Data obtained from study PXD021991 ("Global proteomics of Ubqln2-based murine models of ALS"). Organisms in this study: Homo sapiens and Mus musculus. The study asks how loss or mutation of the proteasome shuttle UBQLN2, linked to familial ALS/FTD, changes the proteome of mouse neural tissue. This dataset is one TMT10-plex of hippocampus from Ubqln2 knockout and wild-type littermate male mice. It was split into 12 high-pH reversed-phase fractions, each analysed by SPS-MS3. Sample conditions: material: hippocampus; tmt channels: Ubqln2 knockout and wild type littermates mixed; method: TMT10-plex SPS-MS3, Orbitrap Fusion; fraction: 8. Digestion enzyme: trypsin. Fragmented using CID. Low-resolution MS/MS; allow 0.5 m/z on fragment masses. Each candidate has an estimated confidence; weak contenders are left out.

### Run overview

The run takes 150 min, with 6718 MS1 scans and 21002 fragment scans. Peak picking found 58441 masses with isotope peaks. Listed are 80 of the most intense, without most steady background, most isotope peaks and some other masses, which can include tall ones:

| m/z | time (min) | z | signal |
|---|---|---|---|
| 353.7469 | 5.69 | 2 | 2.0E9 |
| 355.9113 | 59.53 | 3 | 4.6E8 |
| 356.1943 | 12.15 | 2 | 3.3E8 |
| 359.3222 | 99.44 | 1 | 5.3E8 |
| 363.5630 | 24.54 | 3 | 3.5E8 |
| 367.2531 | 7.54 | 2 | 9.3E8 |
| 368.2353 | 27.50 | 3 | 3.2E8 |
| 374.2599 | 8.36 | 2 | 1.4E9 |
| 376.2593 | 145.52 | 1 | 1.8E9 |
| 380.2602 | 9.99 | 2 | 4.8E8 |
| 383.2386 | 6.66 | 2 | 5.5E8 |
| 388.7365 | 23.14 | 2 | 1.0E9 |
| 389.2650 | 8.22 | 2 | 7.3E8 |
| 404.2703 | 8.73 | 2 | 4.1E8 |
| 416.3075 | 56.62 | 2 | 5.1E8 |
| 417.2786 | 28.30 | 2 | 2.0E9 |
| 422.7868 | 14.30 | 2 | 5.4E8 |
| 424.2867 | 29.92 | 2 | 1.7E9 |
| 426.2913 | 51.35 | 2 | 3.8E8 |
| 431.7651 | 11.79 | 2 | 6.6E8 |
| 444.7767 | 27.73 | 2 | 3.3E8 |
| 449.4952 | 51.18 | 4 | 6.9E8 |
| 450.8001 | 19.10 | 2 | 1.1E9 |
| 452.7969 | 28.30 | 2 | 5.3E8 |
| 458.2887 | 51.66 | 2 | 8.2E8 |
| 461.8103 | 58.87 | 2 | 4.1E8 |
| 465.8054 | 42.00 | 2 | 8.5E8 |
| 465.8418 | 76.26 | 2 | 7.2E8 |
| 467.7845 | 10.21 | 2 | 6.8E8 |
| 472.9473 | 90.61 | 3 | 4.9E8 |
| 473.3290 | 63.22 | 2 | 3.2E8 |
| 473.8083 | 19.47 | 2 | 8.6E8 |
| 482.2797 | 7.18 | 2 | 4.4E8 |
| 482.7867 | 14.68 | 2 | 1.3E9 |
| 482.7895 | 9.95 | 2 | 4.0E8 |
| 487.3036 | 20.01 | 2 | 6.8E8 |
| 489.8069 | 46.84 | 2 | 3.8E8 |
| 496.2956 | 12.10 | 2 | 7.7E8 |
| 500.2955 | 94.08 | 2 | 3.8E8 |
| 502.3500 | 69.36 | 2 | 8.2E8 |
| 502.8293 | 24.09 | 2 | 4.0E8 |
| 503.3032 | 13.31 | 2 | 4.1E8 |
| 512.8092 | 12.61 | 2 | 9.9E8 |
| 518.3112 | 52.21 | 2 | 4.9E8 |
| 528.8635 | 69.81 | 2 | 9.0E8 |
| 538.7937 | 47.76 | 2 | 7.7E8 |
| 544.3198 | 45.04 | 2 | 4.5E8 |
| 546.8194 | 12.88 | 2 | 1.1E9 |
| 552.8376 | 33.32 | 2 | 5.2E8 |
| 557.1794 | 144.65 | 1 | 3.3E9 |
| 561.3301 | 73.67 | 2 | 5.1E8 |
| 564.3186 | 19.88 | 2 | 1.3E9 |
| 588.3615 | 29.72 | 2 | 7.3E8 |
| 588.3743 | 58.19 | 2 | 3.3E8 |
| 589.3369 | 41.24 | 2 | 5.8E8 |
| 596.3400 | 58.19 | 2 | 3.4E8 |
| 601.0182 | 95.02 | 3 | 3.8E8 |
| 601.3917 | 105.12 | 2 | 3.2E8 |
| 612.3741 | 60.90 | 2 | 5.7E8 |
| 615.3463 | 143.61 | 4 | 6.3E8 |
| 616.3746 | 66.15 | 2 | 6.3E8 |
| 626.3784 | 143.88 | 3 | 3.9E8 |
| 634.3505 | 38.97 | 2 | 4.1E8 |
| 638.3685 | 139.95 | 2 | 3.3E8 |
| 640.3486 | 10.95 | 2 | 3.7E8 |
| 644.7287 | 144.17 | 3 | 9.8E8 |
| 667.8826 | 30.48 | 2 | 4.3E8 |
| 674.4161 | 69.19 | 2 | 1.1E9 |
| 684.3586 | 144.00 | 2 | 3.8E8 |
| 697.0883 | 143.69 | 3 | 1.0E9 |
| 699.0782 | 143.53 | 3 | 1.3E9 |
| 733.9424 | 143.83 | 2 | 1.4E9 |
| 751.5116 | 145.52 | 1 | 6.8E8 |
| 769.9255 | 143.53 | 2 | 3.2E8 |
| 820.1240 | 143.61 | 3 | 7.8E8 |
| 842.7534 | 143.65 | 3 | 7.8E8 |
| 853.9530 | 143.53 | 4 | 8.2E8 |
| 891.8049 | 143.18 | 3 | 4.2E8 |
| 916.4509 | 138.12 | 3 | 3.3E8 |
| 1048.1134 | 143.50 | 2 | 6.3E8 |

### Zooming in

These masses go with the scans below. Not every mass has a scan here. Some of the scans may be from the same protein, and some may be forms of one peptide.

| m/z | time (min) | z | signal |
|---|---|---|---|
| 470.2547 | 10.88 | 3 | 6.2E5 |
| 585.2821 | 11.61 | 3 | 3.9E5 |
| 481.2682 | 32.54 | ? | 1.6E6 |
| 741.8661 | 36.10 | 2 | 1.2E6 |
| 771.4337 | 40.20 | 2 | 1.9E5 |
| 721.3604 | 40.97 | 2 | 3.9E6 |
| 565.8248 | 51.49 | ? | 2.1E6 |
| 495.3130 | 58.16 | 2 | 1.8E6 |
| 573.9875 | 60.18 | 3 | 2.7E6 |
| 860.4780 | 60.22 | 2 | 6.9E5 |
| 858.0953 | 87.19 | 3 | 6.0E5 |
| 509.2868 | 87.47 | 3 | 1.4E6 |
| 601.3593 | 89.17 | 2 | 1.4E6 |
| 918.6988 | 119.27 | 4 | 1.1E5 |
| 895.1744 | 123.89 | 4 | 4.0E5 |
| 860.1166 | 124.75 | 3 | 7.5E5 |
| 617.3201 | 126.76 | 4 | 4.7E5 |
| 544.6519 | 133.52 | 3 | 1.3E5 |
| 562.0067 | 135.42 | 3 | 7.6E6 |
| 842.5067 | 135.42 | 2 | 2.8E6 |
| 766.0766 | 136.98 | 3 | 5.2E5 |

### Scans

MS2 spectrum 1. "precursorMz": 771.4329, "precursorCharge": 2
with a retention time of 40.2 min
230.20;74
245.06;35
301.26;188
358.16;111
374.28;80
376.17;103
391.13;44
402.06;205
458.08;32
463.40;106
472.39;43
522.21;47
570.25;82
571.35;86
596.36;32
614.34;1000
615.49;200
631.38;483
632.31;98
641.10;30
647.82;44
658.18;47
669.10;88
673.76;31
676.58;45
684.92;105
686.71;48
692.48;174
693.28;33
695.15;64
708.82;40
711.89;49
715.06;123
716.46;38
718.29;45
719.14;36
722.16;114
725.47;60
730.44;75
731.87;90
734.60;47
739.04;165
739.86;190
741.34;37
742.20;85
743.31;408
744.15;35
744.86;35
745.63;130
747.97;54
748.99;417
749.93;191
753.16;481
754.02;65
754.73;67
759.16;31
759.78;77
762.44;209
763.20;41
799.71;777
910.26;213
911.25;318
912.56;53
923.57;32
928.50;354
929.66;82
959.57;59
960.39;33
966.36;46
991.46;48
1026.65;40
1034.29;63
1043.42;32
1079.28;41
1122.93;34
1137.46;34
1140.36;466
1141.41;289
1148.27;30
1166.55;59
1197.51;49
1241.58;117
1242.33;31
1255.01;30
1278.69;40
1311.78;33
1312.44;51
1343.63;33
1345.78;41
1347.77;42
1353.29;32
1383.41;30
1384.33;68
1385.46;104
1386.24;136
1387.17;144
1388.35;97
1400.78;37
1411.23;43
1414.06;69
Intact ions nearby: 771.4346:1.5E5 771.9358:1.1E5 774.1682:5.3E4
Plausible peptides:
- [+229.1629]-ATPDEPAPASK[+229.1629], 0.99
Ion assignments:
376.17,y1
463.40,y2
631.38,y4
799.71,y6
928.50,y7
1043.42,y8
1140.36,y9
1241.58,y10
301.26,b1
402.06,b2
614.34,b4
743.31,b5
911.25,b7
1166.55,b10
358.16,y1-H2O
596.36,b4-H2O
725.47,b5-H2O
374.28,a2
762.44,precursor-H2O²⁺
615.49,b4+i
632.31,y4+i
744.15,b5+i
929.66,y7+i
1141.41,y9+i

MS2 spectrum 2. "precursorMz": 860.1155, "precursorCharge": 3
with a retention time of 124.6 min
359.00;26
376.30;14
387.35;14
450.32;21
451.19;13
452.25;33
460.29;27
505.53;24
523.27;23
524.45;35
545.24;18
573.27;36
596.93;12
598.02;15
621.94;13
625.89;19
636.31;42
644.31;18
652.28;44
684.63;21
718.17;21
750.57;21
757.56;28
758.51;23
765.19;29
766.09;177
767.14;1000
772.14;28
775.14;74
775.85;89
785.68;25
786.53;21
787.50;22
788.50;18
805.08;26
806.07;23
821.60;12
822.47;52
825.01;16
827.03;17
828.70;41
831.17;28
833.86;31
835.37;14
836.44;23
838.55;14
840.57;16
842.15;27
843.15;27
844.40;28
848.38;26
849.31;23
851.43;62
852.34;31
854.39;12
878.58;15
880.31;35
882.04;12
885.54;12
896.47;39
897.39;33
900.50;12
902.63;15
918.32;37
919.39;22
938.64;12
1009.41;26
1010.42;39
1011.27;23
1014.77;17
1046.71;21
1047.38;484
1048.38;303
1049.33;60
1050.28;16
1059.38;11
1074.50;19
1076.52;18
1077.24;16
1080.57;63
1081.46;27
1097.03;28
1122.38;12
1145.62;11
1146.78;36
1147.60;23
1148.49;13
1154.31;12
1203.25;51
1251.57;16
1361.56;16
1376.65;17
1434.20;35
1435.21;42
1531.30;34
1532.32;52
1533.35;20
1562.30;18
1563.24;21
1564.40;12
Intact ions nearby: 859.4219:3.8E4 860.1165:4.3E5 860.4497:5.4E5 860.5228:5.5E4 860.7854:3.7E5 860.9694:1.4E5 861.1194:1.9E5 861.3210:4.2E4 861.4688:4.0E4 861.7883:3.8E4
Plausible peptides:
- [+229.1629]-QESGSSLEPPSGLALEDGAHVLR, 0.99
Ion assignments:
652.28,y6
896.47,y8
1009.41,y9
1080.57,y10
766.09,y15²⁺
831.17,y16²⁺
1046.71,y21²⁺
918.32,b7
1047.38,b8
842.15,b15²⁺
919.39,b7+i
1048.38,b8+i
1081.46,y10+i

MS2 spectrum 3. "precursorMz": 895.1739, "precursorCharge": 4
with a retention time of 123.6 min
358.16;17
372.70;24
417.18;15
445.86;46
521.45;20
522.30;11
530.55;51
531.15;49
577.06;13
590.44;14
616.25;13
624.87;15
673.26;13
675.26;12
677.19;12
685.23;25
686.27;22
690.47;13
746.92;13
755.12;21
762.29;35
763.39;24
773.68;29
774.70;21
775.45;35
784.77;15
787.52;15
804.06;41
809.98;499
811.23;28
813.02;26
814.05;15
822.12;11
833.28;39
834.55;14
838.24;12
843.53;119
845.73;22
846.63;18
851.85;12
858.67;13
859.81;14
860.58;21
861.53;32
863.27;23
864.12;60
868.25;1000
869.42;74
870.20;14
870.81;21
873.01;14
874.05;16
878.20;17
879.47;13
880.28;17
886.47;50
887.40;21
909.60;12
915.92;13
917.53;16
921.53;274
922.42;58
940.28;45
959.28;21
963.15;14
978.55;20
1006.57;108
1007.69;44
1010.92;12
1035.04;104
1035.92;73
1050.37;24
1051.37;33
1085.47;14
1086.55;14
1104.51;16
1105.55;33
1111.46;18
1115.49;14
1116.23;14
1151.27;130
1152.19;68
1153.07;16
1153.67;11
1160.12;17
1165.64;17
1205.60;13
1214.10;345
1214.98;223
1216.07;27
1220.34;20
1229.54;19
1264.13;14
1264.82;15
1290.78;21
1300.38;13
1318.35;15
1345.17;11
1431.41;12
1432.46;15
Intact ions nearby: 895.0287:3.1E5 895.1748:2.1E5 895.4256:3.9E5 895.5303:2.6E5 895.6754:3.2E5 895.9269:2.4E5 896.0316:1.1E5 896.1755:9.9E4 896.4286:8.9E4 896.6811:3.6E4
Plausible peptides:
- [+229.1629]-ASSDTAAGC[+57.0215]TPC[+57.0215]TGGLPANIQLDIDGDRETER, 0.90
Ion assignments:
921.53,y16²⁺
1006.57,y18²⁺
1035.04,y19²⁺
1214.10,y22²⁺
809.98,y22³⁺
843.53,y23³⁺
762.29,b6
833.28,b7
1050.37,b9
1151.27,b10
959.28,y8-H2O
1152.19,b10+i

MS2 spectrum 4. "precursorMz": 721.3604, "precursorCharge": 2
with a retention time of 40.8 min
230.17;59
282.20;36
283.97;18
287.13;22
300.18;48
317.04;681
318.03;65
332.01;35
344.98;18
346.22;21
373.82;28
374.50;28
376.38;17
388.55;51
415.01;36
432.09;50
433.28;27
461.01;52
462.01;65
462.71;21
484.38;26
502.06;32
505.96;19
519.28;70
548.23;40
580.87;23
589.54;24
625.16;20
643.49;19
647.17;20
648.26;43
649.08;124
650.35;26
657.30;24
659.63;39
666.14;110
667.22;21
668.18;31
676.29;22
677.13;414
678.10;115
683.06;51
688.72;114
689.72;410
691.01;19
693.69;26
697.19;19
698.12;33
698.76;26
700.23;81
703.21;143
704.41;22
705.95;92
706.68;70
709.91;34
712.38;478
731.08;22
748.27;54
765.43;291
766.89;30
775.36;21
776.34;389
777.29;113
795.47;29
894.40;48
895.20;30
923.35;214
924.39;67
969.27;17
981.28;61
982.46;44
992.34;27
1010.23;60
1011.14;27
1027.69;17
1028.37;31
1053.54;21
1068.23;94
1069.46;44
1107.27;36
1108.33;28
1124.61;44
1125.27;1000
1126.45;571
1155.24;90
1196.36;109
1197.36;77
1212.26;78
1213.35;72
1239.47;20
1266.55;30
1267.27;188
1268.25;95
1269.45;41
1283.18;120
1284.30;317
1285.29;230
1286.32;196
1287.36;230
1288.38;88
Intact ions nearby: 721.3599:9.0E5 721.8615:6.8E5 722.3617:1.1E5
Plausible peptides:
- [+229.1629]-GSSSEVFSDAAR, 0.99
Ion assignments:
317.04,y3
432.09,y4
666.14,y6
765.43,y7
894.40,y8
981.28,y9
1068.23,y10
1155.24,y11
287.13,b1
461.01,b3
548.23,b4
677.13,b5
776.34,b6
923.35,b7
1010.23,b8
1125.27,b9
1196.36,b10
1267.27,b11
415.01,y4-NH3
502.06,y5-NH3
992.34,b8-H2O
1107.27,b9-H2O
649.08,a5 or y6-NH3
712.38,precursor-H2O²⁺
667.22,y6+i
678.10,b5+i
777.29,b6+i
895.20,y8+i
924.39,b7+i
982.46,y9+i
1011.14,b8+i
1108.33,b9-H2O+i
1126.45,b9+i
1197.36,b10+i
1268.25,b11+i

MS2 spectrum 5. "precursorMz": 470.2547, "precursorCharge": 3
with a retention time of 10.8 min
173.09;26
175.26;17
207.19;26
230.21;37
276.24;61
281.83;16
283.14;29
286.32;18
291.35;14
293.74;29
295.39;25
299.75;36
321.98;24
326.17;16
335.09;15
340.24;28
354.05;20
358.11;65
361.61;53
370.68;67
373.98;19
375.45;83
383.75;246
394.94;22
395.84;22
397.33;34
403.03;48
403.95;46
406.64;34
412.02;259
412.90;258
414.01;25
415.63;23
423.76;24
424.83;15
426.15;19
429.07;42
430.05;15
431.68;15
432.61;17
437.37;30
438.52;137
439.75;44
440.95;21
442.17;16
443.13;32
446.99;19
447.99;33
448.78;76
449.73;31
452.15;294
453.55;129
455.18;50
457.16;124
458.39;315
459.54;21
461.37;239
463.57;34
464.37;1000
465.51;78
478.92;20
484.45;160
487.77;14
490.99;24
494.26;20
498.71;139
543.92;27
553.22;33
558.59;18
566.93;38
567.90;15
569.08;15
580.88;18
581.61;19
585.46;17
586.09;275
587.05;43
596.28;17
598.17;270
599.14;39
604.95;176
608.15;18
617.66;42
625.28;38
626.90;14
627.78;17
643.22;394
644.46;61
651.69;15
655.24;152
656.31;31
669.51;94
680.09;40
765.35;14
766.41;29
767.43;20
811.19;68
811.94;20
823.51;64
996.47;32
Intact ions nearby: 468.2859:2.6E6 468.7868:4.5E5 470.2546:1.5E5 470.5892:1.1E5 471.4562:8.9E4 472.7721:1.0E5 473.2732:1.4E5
Plausible peptides:
- [+229.1629]-QVEGPANAHTR, 0.99
Ion assignments:
598.17,y5
766.41,y7
383.75,y7²⁺
412.02,y8²⁺
358.11,b1
457.16,b2
586.09,b3
643.22,b4
811.19,b6
996.47,b8
498.71,b8²⁺
625.28,b4-H2O
464.37,precursor-H2O³⁺
587.05,b3+i
599.14,y5+i

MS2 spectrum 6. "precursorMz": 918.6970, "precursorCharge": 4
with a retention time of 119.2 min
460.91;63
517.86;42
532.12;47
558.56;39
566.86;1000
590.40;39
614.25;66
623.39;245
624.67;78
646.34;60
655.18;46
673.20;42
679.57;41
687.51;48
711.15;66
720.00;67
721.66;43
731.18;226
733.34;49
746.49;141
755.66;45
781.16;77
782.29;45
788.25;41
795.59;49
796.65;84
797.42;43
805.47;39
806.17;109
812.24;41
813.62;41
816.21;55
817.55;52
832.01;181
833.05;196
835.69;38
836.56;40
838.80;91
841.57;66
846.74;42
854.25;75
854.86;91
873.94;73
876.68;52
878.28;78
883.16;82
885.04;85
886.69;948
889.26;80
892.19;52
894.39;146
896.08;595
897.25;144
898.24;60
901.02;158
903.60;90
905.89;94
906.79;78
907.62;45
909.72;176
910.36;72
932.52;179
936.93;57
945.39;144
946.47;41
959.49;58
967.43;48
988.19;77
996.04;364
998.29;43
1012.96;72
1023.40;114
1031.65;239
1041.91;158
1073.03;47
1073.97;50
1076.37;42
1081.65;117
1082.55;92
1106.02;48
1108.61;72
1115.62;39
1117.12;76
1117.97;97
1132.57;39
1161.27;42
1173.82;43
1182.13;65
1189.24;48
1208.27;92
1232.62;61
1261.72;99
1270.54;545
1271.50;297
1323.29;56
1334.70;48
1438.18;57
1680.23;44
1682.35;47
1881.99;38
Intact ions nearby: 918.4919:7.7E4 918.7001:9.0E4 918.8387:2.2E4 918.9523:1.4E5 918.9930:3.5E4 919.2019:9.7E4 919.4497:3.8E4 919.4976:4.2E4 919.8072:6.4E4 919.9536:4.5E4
Plausible peptides:
- [+229.1629]-SWDYIEGQTEATATVNSESQIPDSN[+0.9840]GERK[+229.1629], 0.80
Ion assignments:
1132.57,y8
566.86,y8²⁺
623.39,y9²⁺
731.18,y11²⁺
838.80,y13²⁺
896.08,y14²⁺
945.39,y15²⁺
996.04,y16²⁺
1031.65,y17²⁺
1117.97,y19²⁺
1182.13,y20²⁺
1232.62,y21²⁺
781.16,b4
894.39,b5
1023.40,b6
1208.27,b8
1881.99,b15
1041.91,b17²⁺
1270.54,b21²⁺
883.16,b14-H2O²⁺
932.52,b15-H2O²⁺
1261.72,b21-H2O²⁺
782.29,b4+i

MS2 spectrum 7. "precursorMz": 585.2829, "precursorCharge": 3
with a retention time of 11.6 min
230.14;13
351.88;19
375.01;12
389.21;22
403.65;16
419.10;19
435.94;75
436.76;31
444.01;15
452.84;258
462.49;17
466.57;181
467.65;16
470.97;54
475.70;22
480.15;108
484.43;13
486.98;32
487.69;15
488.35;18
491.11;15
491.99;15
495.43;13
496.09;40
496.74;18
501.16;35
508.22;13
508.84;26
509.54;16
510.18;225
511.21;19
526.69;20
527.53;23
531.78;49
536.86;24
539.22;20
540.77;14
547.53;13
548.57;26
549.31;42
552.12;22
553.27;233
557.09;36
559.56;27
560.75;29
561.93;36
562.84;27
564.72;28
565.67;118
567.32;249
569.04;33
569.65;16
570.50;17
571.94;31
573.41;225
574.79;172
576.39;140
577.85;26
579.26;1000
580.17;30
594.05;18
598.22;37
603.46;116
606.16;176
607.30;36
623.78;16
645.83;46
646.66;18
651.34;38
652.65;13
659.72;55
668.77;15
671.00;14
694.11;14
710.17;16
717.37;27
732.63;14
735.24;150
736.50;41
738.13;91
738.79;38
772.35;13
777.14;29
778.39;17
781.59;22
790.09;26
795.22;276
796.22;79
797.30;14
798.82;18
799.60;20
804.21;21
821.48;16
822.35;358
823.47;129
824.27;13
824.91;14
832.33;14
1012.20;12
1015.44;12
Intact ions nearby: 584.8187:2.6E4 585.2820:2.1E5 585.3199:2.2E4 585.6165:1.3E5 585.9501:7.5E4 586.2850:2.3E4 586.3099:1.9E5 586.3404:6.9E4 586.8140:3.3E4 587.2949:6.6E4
Plausible peptides:
- [+229.1629]-SGNYSGHSEGISSSR, 0.99
Ion assignments:
435.94,y4
549.31,y5
606.16,y6
735.24,y7
822.35,y8
480.15,y9²⁺
508.84,y10²⁺
552.12,y11²⁺
738.13,b5
795.22,b6
466.57,b7²⁺
510.18,b8²⁺
574.79,b9²⁺
603.46,b10²⁺
659.72,b11²⁺
565.67,b9-H2O²⁺
579.26,precursor-H2O³⁺
436.76,y4+i
607.30,y6+i
796.22,b6+i
823.47,y8+i

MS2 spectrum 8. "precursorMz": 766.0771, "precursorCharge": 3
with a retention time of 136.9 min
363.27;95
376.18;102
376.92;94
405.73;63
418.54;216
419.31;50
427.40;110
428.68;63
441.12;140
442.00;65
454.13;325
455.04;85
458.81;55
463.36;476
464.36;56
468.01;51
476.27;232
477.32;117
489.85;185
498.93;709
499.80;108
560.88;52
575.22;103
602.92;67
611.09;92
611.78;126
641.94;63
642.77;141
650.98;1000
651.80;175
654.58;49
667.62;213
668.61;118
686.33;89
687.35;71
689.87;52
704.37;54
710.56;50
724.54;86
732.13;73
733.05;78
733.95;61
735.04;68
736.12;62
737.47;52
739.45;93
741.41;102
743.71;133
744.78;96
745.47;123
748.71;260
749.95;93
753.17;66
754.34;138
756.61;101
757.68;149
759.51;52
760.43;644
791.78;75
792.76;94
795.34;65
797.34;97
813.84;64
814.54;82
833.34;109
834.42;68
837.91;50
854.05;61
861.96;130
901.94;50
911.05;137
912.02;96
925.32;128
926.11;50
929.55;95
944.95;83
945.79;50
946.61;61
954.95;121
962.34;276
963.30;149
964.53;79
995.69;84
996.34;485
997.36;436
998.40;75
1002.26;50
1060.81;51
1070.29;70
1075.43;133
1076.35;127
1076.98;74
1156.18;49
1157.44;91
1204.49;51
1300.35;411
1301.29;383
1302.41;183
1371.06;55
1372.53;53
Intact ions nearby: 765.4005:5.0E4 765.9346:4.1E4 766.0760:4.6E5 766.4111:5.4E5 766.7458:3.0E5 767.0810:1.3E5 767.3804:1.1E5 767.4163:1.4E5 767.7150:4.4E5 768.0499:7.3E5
Plausible peptides:
- [+229.1629]-WLSHTAAPQIEEEVSLTR, 0.99
Ion assignments:
476.27,y4
575.22,y5
704.37,y6
833.34,y7
962.34,y8
1300.35,y11
650.98,y11²⁺
753.17,b4
925.32,b6
463.36,b6²⁺
996.34,b7
498.93,b7²⁺
611.09,b9²⁺
667.62,b10²⁺
797.34,b12²⁺
911.05,b14²⁺
686.33,y12²⁺ or y6-H2O
1075.43,y9 or b8-H2O
834.42,y7+i
963.30,y8+i
1301.29,y11+i

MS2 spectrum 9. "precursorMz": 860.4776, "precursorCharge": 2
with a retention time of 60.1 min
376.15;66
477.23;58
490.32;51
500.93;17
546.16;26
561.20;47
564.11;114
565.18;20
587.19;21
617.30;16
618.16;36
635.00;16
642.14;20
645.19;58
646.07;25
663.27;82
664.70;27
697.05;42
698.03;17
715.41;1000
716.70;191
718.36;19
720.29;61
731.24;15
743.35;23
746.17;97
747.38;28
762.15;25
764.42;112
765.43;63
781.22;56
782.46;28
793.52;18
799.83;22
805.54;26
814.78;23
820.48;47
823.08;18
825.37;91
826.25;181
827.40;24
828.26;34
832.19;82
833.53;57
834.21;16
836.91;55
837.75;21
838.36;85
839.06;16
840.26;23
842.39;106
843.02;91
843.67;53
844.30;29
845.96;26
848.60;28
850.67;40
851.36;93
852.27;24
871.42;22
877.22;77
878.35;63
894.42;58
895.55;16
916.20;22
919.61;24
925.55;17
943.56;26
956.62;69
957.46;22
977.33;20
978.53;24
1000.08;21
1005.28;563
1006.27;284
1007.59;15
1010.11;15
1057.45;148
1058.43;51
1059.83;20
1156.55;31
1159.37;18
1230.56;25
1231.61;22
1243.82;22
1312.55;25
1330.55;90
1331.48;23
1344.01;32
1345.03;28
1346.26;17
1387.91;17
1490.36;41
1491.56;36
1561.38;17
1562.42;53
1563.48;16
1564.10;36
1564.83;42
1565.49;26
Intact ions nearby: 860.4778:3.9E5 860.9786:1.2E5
Plausible peptides:
- [+229.1629]-C[+57.0215]SSVTLQPGANK[+229.1629], 0.99
Ion assignments:
376.15,y1
490.32,y2
561.20,y3
618.16,y4
715.41,y5
1057.45,y8
1156.55,y9
1330.55,y11
477.23,b2
564.11,b3
663.27,b4
764.42,b5
877.22,b6
1005.28,b7
1230.56,b10
825.37,y6-H2O
826.25,y6-NH3
1312.55,y11-H2O
546.16,b3-H2O
645.19,b4-H2O
746.17,b5-H2O
851.36,precursor-H2O²⁺
565.18,b3+i
646.07,b4-H2O+i
765.43,b5+i
827.40,y6-NH3+i
1006.27,b7+i
1058.43,y8+i
1231.61,b10+i
1331.48,y11+i

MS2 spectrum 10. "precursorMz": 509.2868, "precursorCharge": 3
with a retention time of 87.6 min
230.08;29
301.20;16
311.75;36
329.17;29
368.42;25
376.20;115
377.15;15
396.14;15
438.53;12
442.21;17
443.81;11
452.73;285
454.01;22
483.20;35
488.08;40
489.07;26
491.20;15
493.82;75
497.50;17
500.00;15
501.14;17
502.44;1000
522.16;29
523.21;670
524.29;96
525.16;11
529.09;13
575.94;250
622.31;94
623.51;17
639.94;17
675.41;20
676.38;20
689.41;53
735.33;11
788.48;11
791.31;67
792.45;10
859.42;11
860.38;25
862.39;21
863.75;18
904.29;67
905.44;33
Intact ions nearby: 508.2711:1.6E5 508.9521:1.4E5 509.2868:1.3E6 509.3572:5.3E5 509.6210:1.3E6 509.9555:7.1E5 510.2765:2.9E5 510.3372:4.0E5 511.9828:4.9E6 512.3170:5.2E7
Plausible peptides:
- [+229.1629]-EC[+57.0215]SGQLVFK[+229.1629], 0.99
Ion assignments:
376.20,y1
523.21,y2
622.31,y3
311.75,y3²⁺
368.42,y4²⁺
791.31,b5
904.29,b6
452.73,b6²⁺
502.44,b7²⁺
575.94,b8²⁺
377.15,y1+i
524.29,y2+i
623.51,y3+i
792.45,b5+i
905.44,b6+i

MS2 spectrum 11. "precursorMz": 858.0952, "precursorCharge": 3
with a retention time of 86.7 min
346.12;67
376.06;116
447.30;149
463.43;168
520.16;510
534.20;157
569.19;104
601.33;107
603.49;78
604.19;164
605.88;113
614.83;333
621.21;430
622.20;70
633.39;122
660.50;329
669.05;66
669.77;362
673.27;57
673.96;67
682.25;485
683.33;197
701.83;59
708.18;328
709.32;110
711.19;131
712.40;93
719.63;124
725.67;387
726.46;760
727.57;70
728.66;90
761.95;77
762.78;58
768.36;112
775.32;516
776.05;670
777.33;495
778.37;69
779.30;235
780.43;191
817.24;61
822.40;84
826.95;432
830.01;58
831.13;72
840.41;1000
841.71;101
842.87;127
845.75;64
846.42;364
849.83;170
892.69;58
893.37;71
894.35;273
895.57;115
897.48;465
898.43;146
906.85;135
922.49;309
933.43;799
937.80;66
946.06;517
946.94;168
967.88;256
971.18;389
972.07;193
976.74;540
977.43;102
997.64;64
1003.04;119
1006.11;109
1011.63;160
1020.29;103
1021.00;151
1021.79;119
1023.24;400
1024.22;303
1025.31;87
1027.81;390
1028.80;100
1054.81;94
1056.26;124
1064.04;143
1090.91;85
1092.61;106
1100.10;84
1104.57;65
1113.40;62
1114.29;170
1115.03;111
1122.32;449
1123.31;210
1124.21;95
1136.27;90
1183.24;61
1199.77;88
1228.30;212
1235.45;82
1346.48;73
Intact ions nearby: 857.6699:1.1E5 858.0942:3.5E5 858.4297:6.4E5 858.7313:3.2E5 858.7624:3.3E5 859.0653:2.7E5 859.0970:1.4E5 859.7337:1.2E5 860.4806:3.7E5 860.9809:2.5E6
Plausible peptides:
- [+229.1629]-DSHLPPSSSSLLVEDASSSTGNR, 0.99
Ion assignments:
346.12,y3
534.20,y5
621.21,y6
708.18,y7
894.35,y9
1023.24,y10
1122.32,y11
1235.45,y12
761.95,y15²⁺
946.06,y19²⁺
569.19,b3
682.25,b4
669.77,b11²⁺
725.67,b12²⁺
775.32,b13²⁺
933.43,b16²⁺
976.74,b17²⁺
1199.77,b22²⁺
779.30,b5 or y8
897.48,y18²⁺ or b15²⁺
1114.29,y22²⁺ or b20²⁺
622.20,y6+i
683.33,b4+i
709.32,y7+i
1024.22,y10+i
1123.31,y11+i

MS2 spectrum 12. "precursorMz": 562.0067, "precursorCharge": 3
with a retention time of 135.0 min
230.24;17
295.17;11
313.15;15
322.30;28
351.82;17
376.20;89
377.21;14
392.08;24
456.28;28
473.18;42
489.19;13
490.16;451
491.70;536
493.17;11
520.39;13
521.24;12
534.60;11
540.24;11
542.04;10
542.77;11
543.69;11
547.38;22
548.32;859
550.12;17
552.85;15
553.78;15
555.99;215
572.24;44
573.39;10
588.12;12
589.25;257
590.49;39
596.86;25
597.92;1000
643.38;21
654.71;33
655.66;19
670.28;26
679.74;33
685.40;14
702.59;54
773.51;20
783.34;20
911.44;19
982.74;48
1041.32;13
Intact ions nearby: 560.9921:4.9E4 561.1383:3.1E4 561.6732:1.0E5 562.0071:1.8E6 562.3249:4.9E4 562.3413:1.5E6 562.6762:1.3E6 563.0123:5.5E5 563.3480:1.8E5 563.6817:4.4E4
Plausible peptides:
- [+229.1629]-DPVEIQALVNK[+229.1629], 0.99
Ion assignments:
376.20,y1
490.16,y2
589.25,y3
702.59,y4
670.28,b4
783.34,b5
392.08,b5²⁺
456.28,b6²⁺
491.70,b7²⁺
548.32,b8²⁺
597.92,b9²⁺
654.71,b10²⁺
473.18,y2-NH3
555.99,precursor-H2O³⁺
377.21,y1+i

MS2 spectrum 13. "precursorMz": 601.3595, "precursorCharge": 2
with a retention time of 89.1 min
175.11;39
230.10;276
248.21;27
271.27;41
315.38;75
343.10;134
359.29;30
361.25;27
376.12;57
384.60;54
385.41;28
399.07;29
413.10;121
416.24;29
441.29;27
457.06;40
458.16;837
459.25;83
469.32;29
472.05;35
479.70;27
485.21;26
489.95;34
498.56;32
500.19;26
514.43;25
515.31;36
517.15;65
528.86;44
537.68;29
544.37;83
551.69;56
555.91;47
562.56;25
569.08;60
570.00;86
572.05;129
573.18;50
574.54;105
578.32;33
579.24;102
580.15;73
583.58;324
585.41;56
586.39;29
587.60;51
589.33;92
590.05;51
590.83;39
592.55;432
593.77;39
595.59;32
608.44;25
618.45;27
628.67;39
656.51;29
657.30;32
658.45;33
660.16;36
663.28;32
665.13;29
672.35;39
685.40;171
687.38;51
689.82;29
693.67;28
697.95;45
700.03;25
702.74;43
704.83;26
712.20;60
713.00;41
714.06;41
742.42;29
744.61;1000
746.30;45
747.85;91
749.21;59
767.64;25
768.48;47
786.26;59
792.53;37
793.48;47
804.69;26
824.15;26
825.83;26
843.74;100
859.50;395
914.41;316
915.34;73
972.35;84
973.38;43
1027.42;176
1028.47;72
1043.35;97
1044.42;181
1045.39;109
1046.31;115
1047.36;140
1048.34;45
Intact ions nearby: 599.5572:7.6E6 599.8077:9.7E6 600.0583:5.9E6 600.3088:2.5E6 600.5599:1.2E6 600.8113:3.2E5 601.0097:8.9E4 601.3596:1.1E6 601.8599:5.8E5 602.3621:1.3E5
Plausible peptides:
- [+229.1629]-IDGGITGALR, 0.99
Ion assignments:
175.11,y1
359.29,y3
416.24,y4
517.15,y5
687.38,y7
744.61,y8
859.50,y9
343.10,b1
458.16,b2
515.31,b3
572.05,b4
685.40,b5
786.26,b6
914.41,b8
1027.42,b9
544.37,a4
592.55,precursor-H2O²⁺
459.25,b2+i
573.18,b4+i
915.34,b8+i
1028.47,b9+i

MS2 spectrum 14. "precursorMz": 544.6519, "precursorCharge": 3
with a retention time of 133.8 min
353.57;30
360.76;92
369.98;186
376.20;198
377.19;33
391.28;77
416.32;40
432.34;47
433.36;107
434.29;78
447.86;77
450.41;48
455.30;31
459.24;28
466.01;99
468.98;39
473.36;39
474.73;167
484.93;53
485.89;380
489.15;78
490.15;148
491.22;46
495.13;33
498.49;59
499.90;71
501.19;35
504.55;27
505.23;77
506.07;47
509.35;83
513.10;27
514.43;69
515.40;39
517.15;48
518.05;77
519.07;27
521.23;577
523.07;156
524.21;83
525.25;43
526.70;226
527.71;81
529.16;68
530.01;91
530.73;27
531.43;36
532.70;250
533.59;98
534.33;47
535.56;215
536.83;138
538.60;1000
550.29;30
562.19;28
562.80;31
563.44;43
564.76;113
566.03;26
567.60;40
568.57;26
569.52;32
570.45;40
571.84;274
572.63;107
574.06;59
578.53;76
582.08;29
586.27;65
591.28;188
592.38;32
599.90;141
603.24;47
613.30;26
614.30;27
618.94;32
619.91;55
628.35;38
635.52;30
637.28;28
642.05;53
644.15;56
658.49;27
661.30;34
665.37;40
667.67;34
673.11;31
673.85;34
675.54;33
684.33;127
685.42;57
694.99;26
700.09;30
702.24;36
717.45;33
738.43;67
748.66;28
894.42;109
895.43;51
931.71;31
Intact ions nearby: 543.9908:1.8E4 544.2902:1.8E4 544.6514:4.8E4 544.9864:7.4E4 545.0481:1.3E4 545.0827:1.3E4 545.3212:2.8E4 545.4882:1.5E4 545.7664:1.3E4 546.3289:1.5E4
Plausible peptides:
- [+229.1629]-DLPEPLFTNK[+229.1629], 0.98
Ion assignments:
376.20,y1
490.15,y2
591.28,y3
738.43,y4
474.73,y6²⁺
684.33,b4
894.42,b6
521.23,b7²⁺
571.84,b8²⁺
538.60,precursor-H2O³⁺
377.19,y1+i
491.22,y2+i
592.38,y3+i
685.42,b4+i
895.43,b6+i

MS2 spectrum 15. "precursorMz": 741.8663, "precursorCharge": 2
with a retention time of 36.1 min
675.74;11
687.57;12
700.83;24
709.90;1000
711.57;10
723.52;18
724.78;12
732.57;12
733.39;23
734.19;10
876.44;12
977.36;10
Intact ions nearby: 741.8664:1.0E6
Plausible peptides:
- [+229.1629]-EM[+15.9949]TGGAMNSALR, 0.55
Ion assignments: none

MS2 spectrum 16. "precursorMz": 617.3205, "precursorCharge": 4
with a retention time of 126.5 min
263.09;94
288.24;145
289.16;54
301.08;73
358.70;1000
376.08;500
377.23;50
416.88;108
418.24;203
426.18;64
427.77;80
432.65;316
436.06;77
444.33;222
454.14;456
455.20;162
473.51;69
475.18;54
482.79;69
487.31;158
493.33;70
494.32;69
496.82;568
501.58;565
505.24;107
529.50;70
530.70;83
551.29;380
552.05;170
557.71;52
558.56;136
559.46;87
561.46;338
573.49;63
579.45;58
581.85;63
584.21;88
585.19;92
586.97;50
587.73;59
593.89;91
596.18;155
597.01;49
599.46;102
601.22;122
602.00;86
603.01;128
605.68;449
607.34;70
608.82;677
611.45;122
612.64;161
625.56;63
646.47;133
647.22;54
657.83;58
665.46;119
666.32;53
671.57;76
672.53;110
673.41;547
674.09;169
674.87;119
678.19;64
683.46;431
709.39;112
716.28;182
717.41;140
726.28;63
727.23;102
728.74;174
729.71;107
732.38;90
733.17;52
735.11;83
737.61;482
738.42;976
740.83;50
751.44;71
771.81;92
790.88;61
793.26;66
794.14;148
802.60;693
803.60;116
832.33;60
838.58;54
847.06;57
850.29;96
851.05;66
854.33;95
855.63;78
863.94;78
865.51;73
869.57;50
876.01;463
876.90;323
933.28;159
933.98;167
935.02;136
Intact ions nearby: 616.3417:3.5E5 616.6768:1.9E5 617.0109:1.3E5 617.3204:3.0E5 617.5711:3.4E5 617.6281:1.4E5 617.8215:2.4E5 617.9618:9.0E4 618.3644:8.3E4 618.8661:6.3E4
Plausible peptides:
- [+229.1629]-SHFDFEEEDVDK[+229.1629]LEIR, 0.99
Ion assignments:
288.24,y2
608.82,y8²⁺
673.41,y9²⁺
802.60,y11²⁺
876.01,y12²⁺
454.14,b2
601.22,b3
716.28,b4
358.70,b4²⁺
496.82,b6²⁺
561.46,b7²⁺
683.46,b9²⁺
869.57,y5-H2O
426.18,a2
455.20,b2+i

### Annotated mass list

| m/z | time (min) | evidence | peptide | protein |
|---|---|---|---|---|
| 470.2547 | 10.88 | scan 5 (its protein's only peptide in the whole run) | [+229.1629]-QVEGPANAHTR | Dph7 (rests on one peptide) |
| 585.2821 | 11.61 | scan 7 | [+229.1629]-SGNYSGHSEGISSSR | Arhgap21 |
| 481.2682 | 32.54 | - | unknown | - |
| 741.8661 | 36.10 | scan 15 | [+229.1629]-EM[+15.9949]TGGAMNSALR (uncertain) | Rgs14, if the peptide is right |
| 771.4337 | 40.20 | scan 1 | [+229.1629]-ATPDEPAPASK[+229.1629] | Arhgef17 |
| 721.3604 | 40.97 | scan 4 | [+229.1629]-GSSSEVFSDAAR | Arhgap21 |
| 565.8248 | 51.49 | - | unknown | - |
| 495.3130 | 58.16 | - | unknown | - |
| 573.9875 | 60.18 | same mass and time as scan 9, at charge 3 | [+229.1629]-C[+57.0215]SSVTLQPGANK[+229.1629] | Trappc10 |
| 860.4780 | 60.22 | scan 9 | [+229.1629]-C[+57.0215]SSVTLQPGANK[+229.1629] | Trappc10 |
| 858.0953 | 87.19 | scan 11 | [+229.1629]-DSHLPPSSSSLLVEDASSSTGNR | Rgs14 |
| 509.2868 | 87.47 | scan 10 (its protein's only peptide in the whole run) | [+229.1629]-EC[+57.0215]SGQLVFK[+229.1629] | Parp1 (rests on one peptide) |
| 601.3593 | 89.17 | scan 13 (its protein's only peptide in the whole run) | [+229.1629]-IDGGITGALR | CHD3 (rests on one peptide) |
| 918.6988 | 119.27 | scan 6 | [+229.1629]-SWDYIEGQTEATATVNSESQIPDSN[+0.9840]GERK[+229.1629] (uncertain) | Arhgap21, if the peptide is right |
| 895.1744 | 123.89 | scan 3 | [+229.1629]-ASSDTAAGC[+57.0215]TPC[+57.0215]TGGLPANIQLDIDGDRETER | Rasa3 |
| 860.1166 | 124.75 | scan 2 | [+229.1629]-QESGSSLEPPSGLALEDGAHVLR | Trappc10 |
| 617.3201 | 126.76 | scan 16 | [+229.1629]-SHFDFEEEDVDK[+229.1629]LEIR | Rasa3 |
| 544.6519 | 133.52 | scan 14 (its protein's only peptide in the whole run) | [+229.1629]-DLPEPLFTNK[+229.1629] | Stard13 (rests on one peptide) |
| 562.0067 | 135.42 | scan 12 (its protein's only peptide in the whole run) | [+229.1629]-DPVEIQALVNK[+229.1629] | Lyrm4 (rests on one peptide) |
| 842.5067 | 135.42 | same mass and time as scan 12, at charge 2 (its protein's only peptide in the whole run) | [+229.1629]-DPVEIQALVNK[+229.1629] | Lyrm4 (rests on one peptide) |
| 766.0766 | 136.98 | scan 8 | [+229.1629]-WLSHTAAPQIEEEVSLTR | Nup98 |

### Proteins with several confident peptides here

- Scans 2 and 9: 2 peptides of Trafficking protein particle complex subunit 10 (Trappc10, Q3TLI0). These scans cover residues 705-739 of its 1258 residues.
- Scans 3 and 16: 2 peptides of Ras GTPase-activating protein 3 (Rasa3, Q60790). These scans cover residues 212-227 and 701-732 of its 834 residues.
- Scans 4 and 7: 2 peptides of Rho GTPase-activating protein 21 (Arhgap21, Q6DFV3). These scans cover residues 343-357 and 917-928 of its 1945 residues. Scan 6 may belong here too.